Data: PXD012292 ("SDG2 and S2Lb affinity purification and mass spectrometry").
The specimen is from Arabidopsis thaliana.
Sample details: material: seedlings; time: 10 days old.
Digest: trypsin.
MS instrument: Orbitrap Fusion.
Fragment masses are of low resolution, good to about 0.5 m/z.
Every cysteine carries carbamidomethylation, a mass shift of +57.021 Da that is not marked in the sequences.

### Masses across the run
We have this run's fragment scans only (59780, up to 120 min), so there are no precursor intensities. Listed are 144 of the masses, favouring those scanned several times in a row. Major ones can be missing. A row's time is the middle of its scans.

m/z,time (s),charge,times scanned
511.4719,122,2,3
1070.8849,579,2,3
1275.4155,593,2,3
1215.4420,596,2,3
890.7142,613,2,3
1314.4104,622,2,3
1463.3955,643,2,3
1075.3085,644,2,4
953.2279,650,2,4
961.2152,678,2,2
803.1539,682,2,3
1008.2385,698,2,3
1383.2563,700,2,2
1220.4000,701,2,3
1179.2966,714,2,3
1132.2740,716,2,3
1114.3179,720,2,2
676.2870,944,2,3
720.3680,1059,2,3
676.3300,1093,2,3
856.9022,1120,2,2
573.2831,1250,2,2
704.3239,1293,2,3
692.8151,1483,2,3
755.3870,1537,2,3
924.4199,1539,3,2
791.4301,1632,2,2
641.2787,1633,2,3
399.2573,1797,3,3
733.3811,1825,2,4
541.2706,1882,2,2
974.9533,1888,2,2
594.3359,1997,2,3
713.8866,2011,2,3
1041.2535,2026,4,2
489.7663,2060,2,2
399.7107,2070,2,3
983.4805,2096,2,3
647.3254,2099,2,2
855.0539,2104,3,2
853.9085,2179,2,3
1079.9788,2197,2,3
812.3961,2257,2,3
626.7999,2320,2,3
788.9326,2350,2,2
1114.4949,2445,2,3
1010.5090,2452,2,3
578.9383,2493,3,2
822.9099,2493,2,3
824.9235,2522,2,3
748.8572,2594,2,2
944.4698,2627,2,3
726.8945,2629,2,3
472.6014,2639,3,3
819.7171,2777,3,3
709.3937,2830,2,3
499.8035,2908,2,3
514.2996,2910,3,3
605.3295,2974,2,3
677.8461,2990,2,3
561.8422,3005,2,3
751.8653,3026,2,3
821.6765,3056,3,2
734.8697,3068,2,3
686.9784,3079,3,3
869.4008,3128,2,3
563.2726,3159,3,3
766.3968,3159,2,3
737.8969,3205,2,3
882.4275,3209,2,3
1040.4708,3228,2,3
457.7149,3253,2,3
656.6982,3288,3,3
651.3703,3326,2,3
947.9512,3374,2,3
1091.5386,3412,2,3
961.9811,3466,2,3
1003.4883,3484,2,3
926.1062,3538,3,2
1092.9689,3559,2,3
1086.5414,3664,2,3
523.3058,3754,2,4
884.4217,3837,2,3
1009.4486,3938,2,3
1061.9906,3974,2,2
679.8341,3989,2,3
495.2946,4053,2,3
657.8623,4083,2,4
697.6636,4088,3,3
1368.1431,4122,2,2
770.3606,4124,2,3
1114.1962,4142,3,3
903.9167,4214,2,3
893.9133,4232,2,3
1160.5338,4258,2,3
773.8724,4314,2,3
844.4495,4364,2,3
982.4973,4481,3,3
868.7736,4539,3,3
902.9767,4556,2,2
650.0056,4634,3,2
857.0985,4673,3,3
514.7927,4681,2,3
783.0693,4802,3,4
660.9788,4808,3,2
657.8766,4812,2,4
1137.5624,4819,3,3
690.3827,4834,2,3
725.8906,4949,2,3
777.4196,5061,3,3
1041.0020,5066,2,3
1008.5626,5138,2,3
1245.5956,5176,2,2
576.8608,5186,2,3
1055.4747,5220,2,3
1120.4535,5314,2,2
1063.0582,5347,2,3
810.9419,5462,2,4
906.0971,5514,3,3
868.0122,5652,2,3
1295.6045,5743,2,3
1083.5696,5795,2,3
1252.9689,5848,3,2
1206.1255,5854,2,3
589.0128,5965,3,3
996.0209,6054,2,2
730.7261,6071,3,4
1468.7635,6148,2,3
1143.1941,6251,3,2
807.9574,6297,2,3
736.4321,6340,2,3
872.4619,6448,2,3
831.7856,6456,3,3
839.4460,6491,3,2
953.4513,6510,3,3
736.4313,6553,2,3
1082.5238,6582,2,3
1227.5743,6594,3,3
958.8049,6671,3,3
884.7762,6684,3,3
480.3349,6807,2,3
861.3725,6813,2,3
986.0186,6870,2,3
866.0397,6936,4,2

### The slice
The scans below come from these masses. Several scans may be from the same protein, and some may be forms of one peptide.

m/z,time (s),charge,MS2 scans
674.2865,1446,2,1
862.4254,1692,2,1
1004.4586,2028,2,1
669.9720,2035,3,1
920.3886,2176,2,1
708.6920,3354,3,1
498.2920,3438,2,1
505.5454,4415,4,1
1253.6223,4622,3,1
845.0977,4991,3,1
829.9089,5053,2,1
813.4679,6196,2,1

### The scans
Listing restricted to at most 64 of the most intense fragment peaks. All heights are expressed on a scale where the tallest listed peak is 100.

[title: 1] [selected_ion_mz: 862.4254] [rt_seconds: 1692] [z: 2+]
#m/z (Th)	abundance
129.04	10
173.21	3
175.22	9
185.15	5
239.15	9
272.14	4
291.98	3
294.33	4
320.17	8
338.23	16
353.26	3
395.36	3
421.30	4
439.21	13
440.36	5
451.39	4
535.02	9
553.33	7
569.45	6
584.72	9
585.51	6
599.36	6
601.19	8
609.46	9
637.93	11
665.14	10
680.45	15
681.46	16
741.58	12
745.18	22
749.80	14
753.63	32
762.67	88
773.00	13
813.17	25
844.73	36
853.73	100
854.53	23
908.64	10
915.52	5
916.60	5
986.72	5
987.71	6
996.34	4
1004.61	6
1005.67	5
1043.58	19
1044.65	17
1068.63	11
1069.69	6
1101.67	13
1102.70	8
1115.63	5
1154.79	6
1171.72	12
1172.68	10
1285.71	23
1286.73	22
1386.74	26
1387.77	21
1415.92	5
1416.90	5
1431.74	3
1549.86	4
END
Marked peaks:
p-H2O^2+	853.73
y13^2+	762.67
y13-H2O^2+	753.63
y12	1386.74
y14^2+	813.17
y11	1285.71
y11 iso1	1286.73
y12 iso1	1387.77
y9	1043.58
b3	338.23
b6	681.46
y6	680.45
b4	439.21
y10	1171.72
y1	175.22
y5	609.46
b3-H2O	320.17
b5	553.33
b10	1115.63
b4 iso1	440.36
b8	915.52
y3	451.39
b4-H2O	421.30
b14	1549.86
a2	173.21
Candidate peptides: {"VTHTNQYAEAGTYLR": "99%"}
From: RNA pseudouridine synthase 6, chloroplastic (At4g21770, Q9SVS0)

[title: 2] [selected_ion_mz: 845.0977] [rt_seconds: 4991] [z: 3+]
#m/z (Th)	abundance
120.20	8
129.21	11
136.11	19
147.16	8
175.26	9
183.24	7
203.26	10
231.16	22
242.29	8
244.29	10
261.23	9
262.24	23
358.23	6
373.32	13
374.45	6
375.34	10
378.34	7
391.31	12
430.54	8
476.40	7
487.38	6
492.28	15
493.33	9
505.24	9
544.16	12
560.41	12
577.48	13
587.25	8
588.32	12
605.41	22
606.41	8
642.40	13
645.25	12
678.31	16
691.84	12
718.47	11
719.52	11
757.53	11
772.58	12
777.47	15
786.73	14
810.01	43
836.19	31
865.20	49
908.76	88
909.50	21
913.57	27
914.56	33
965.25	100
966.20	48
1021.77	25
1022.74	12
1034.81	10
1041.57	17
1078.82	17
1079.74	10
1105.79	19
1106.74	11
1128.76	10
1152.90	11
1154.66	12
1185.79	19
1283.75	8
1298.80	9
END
Marked peaks:
y19^2+	965.25
y18^2+	908.76
y17^2+	865.20
y16^2+	836.19
y20^2+	1021.77
b2	231.16
b5	605.41
y11	1105.79
y21^2+	1078.82
b4	492.28
y3	373.32
b5-NH3	588.32
y8	772.58
y21^3+	719.52
b6	718.47
y1-H2O	129.21
y11 iso1	1106.74
a2	203.26
b22-H2O^2+	1128.76
b5 iso1	606.41
imm F	120.20
y2-H2O	242.29
y1	147.16
b5-H2O	587.25
b3	378.34
Candidate peptides: {"TEFNILSGTSM(+15.99)ACPHVSGLAALLK": "98%"}
From: Subtilisin-like protease SBT1.5 (SBT1.5, Q9LUM3)

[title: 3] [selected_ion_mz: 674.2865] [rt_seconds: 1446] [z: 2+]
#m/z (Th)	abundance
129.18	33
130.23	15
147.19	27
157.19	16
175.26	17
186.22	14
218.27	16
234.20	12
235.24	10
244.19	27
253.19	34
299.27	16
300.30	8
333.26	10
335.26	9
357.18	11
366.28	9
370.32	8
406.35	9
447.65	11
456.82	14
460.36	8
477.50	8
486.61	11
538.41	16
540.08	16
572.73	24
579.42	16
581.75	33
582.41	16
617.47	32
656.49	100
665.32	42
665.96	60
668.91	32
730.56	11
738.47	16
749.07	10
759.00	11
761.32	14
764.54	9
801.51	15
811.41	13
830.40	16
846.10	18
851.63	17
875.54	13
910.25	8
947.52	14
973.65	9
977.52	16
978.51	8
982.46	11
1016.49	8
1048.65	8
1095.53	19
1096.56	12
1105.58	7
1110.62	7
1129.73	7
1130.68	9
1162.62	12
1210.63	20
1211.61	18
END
Marked peaks:
p-H2O^2+	665.32
b2	253.19
y1-H2O	129.18
y1	147.19
y10	1210.63
y9	1095.53
y10 iso1	1211.61
y6	738.47
y2	234.20
y8	982.46
b3	366.28
y3	335.26
b4-H2O	477.50
Candidate peptides: {"HDIEDCGWTSK": "99%"}
From: RNA pseudouridine synthase 6, chloroplastic (At4g21770, Q9SVS0)

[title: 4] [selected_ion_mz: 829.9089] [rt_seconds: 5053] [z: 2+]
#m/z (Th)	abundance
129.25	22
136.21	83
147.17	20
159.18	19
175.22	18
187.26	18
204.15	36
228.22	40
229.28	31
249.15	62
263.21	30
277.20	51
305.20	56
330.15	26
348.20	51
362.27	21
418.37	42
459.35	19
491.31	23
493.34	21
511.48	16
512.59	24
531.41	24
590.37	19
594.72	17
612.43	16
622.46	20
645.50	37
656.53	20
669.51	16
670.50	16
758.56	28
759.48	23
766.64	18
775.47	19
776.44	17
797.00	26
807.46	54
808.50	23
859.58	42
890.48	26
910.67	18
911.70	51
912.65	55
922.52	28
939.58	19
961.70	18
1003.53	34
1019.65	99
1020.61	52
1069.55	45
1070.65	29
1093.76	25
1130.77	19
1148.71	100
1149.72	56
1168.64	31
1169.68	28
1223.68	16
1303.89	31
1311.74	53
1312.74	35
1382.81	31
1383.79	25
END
Marked peaks:
y10	1148.71
y9	1019.65
imm Y	136.21
a2	249.15
y3	305.20
y10 iso1	1149.72
y11	1311.74
y9 iso1	1020.61
b3	348.20
b2	277.20
y4	418.37
y8	859.58
y6	645.50
y2	204.15
y11 iso1	1312.74
y12	1382.81
y7	758.56
b3-H2O	330.15
y12 iso1	1383.79
y5	531.41
y1-H2O	129.25
b4-H2O	493.34
y1	147.17
b5-H2O	622.46
y11^2+	656.53
y2-NH3	187.26
a5	612.43
b10-H2O	1223.68
b4	511.48
Candidate peptides: {"EFAYECTINLLTGK": "99%"}
From: RNA pseudouridine synthase 6, chloroplastic (At4g21770, Q9SVS0)

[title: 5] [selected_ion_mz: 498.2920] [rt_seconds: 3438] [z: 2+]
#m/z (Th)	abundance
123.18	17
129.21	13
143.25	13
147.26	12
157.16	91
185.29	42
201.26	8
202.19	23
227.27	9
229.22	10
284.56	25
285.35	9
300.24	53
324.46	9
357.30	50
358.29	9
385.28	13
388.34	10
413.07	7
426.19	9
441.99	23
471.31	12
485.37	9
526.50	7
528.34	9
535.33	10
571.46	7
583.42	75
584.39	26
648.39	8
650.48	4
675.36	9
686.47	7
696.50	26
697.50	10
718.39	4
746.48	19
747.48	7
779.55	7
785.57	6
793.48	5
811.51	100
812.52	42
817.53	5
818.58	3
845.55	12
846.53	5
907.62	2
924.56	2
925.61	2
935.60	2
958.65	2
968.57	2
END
Marked peaks:
y7	811.51
a2	157.16
y5	583.42
b3	300.24
y3	357.30
y7 iso1	812.52
b2	185.29
y5 iso1	584.39
y6	696.50
a4	385.28
y1-H2O	129.21
y1	147.26
y6 iso1	697.50
y3 iso1	358.29
y7-H2O	793.48
b7-H2O	718.39
y8	924.56
y8 iso1	925.61
y8-NH3	907.62
Candidate peptides: {"ALDLPEPLK": "99%"}
From: RNA pseudouridine synthase 6, chloroplastic (At4g21770, Q9SVS0)

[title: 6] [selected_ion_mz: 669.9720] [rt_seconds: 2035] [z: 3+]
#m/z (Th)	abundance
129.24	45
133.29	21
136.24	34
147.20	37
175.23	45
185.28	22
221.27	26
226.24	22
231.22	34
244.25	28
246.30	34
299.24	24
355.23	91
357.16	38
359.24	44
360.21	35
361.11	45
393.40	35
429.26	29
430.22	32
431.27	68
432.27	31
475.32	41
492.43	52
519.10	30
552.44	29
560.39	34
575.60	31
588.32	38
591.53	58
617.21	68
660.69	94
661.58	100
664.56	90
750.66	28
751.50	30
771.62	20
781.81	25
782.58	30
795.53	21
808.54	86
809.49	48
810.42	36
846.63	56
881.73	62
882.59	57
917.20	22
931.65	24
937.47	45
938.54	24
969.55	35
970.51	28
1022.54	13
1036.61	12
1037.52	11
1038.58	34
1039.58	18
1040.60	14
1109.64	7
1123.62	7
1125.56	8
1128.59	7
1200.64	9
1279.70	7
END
Marked peaks:
y7	808.54
y5	591.53
y4	492.43
y7 iso1	809.49
y1	175.23
y8	937.47
y3	393.40
y2	246.30
y9	1038.58
y6	751.50
a7	782.58
y8 iso1	938.54
b2-H2O	185.28
y9 iso1	1039.58
b10	1200.64
Candidate peptides: {"TTHQIDNCTEGCVVFAR": "99%"}
From: RNA pseudouridine synthase 6, chloroplastic (At4g21770, Q9SVS0)

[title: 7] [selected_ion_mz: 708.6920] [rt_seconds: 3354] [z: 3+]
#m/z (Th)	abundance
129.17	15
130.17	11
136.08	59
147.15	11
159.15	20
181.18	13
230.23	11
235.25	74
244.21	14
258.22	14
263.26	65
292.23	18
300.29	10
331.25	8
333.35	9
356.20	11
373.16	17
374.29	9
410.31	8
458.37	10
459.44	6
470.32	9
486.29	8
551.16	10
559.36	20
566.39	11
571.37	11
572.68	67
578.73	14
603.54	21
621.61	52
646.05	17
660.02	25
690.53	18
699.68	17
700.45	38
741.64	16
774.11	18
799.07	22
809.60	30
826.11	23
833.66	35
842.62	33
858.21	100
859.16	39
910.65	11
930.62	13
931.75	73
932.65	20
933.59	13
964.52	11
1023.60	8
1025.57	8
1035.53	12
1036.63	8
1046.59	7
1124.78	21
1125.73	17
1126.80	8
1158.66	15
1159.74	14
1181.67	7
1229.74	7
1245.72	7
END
Marked peaks:
y18^2+	858.21
a2	235.25
y19^2+	931.75
y18^3+	572.68
b2	263.26
imm Y	136.08
y19^3+	621.61
y17^2+	809.60
y16^2+	774.11
y1-H2O	129.17
y2	244.21
y1	147.15
b6^2+	333.35
y11	1025.57
y7^2+	331.25
b3	410.31
y13	1245.72
Candidate peptides: {"YVFPASTLGYAHGVAAGM(+15.99)APK": "90%"}
From: Subtilisin-like protease SBT1.5 (SBT1.5, Q9LUM3)

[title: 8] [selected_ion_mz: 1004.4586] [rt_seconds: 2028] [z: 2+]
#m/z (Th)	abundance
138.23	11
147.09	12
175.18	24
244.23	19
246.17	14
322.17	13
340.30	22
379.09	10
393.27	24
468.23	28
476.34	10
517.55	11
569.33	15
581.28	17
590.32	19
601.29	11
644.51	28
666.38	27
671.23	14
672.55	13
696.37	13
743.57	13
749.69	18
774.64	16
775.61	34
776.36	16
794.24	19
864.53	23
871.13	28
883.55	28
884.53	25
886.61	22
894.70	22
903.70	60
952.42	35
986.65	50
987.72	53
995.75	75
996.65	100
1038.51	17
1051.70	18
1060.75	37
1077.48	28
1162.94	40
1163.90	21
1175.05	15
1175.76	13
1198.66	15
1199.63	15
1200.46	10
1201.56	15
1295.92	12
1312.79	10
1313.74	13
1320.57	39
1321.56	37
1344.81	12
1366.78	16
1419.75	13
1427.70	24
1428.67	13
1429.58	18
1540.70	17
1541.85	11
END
Same neutral mass as scan 6, at another charge and at about the same time. Recurring here: that scan's y2, y3 and y9.
Marked peaks:
p-H2O^2+	995.75
y15^2+	903.70
b8-H2O	952.42
b4	468.23
y12	1427.70
y1 or a2	175.18
y3	393.27
b3	340.30
b5	581.28
y9	1038.51
y13	1540.70
y10	1198.66
y2	246.17
y12 iso1	1428.67
b6	696.37
b3-H2O	322.17
y13 iso1	1541.85
Candidate peptides: {"TTHQIDNCTEGCVVFAR": "99%"}
From: RNA pseudouridine synthase 6, chloroplastic (At4g21770, Q9SVS0)

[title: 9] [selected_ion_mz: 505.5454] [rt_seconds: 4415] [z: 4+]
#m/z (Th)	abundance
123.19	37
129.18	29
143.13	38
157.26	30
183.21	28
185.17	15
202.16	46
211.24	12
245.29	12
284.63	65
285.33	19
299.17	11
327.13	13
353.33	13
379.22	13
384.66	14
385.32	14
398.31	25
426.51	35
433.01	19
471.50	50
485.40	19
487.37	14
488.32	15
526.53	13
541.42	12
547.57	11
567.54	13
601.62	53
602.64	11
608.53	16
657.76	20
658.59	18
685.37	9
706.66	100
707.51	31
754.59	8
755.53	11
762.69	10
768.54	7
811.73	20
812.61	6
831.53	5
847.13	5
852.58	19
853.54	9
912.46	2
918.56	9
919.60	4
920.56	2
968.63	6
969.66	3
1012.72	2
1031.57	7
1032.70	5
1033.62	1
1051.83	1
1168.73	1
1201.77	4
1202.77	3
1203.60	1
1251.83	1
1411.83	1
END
Marked peaks:
y12^2+	706.66
y10^2+	601.62
y12^3+	471.50
a2	157.26
y1-H2O	129.18
b5	398.31
y11^2+	657.76
y14^2+	811.73
b7	608.53
b2	185.17
b8^2+	353.33
b4	327.13
y14^3+	541.42
a4	299.17
y7	918.56
y8	1031.57
y6	831.53
y8 iso1	1032.70
y15^2+	847.13
y7 iso1	919.60
y10	1201.77
y10 iso1	1202.77
y12	1411.83
Candidate peptides: {"ALAAAPLPIGIISHYMRPK": "99%"}
From: RNA pseudouridine synthase 6, chloroplastic (At4g21770, Q9SVS0)

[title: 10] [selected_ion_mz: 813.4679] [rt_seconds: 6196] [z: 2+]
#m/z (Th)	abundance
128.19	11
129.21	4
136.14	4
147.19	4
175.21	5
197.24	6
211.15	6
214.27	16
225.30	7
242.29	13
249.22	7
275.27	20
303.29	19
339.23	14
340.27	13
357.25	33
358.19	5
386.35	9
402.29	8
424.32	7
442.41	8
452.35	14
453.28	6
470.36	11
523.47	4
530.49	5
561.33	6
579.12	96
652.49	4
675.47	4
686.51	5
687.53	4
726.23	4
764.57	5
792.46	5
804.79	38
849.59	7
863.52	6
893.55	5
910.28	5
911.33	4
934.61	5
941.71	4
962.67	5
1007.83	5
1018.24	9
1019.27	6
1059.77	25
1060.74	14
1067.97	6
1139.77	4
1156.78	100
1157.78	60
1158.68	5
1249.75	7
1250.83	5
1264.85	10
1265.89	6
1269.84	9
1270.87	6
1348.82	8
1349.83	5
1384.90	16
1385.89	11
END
Marked peaks:
y10	1156.78
y10^2+	579.12
y10 iso1	1157.78
p-H2O^2+	804.79
b3	357.25
y9	1059.77
a2	214.27
y12	1384.90
b3-H2O	339.23
y9 iso1	1060.74
b4-H2O	452.35
b2	242.29
b4	470.36
y12 iso1	1385.89
y11	1269.84
a4	442.41
y7	849.59
b2-NH3	225.30
y11 iso1	1270.87
b3 iso1	358.19
y9^2+	530.49
y6	686.51
y8	962.67
y1	175.21
imm Y	136.14
y10-NH3	1139.77
Candidate peptides: {"QLDLPPLYVADLIR": "99%"}
From: RNA pseudouridine synthase 6, chloroplastic (At4g21770, Q9SVS0)

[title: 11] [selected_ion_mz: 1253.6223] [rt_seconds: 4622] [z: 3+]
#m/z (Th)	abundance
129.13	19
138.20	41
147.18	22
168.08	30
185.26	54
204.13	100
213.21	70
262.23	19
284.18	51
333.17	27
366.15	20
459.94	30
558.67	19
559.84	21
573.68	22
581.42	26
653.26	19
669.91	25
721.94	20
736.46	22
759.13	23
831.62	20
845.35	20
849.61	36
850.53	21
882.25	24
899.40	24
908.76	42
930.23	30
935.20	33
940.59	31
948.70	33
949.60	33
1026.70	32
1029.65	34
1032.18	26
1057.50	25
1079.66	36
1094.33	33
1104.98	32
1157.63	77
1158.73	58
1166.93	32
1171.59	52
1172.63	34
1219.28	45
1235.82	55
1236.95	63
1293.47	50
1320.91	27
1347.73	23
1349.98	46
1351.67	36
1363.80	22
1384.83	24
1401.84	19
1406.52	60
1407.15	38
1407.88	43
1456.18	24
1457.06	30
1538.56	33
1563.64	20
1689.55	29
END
Marked peaks:
y10	1157.63
b2	213.21
y27^2+	1406.52
y10 iso1	1158.73
y24^2+	1235.82
a2	185.26
y23^2+	1171.59
b3	284.18
y25^2+	1293.47
y26^2+	1349.98
y17^2+	908.76
b8	849.61
b21^2+	1029.65
b9	948.70
y3	333.17
y5	581.42
y28^2+	1456.18
y8	899.40
y12	1384.83
b8 iso1	850.53
b8-H2O	831.62
y2	262.23
Candidate peptides: {"IVAVTDSYVILDKPAGTTVGGTTDNIEESCATFASR": "90%"}
From: RNA pseudouridine synthase 6, chloroplastic (At4g21770, Q9SVS0)

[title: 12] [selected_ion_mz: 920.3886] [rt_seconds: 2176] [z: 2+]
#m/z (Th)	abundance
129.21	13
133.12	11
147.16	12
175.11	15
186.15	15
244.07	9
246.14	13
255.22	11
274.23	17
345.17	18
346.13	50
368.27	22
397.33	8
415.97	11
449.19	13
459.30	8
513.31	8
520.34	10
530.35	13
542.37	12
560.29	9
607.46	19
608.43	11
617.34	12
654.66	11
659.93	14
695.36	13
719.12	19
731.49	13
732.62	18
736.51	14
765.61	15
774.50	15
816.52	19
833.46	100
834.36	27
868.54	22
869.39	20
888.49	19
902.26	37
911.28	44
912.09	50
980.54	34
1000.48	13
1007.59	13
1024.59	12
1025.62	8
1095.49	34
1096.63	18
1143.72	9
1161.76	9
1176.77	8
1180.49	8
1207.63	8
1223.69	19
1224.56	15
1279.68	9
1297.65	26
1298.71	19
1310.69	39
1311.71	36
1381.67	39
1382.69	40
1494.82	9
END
Marked peaks:
y7	833.46
b3	346.13
p-H2O^2+	911.28
y12 iso1	1382.69
y11	1310.69
y12	1381.67
y11 iso1	1311.71
y8	980.54
y9	1095.49
y7 iso1	834.36
y7-NH3	816.52
y5	607.46
y10	1223.69
y9 iso1	1096.63
y10 iso1	1224.56
y1	175.11
b2	186.15
y6	736.51
y3	449.19
b5	530.35
b9	1007.59
b6	617.34
y4	520.34
y13	1494.82
b4	459.30
b5-NH3	513.31
Candidate peptides: {"GQCIASQDFPESACNR": "99%"}
From: Subtilisin-like protease SBT1.5 (SBT1.5, Q9LUM3)

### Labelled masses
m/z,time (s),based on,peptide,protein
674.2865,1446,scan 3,HDIEDCGWTSK,At4g21770
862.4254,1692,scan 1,VTHTNQYAEAGTYLR,At4g21770
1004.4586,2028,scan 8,TTHQIDNCTEGCVVFAR,At4g21770
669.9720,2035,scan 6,TTHQIDNCTEGCVVFAR,At4g21770
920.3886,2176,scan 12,GQCIASQDFPESACNR,SBT1.5
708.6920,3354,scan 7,YVFPASTLGYAHGVAAGM(+15.99)APK,SBT1.5
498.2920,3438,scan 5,ALDLPEPLK,At4g21770
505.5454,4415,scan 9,ALAAAPLPIGIISHYMRPK,At4g21770
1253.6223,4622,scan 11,IVAVTDSYVILDKPAGTTVGGTTDNIEESCATFASR,At4g21770
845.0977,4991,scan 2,TEFNILSGTSM(+15.99)ACPHVSGLAALLK,SBT1.5
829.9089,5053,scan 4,EFAYECTINLLTGK,At4g21770
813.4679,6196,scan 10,QLDLPPLYVADLIR,At4g21770

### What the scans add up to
- Scans 1, 3, 4, 5, 6, 8, 9, 10 and 11: 8 peptides of RNA pseudouridine synthase 6, chloroplastic (At4g21770, Q9SVS0). These scans cover residues 110-123, 177-191, 211-272, 295-313 and 352-376 of its 472 residues.
- Scans 2, 7 and 12: 3 peptides of Subtilisin-like protease SBT1.5 (SBT1.5, Q9LUM3). These scans cover residues 161-176, 222-242 and 540-563 of its 775 residues.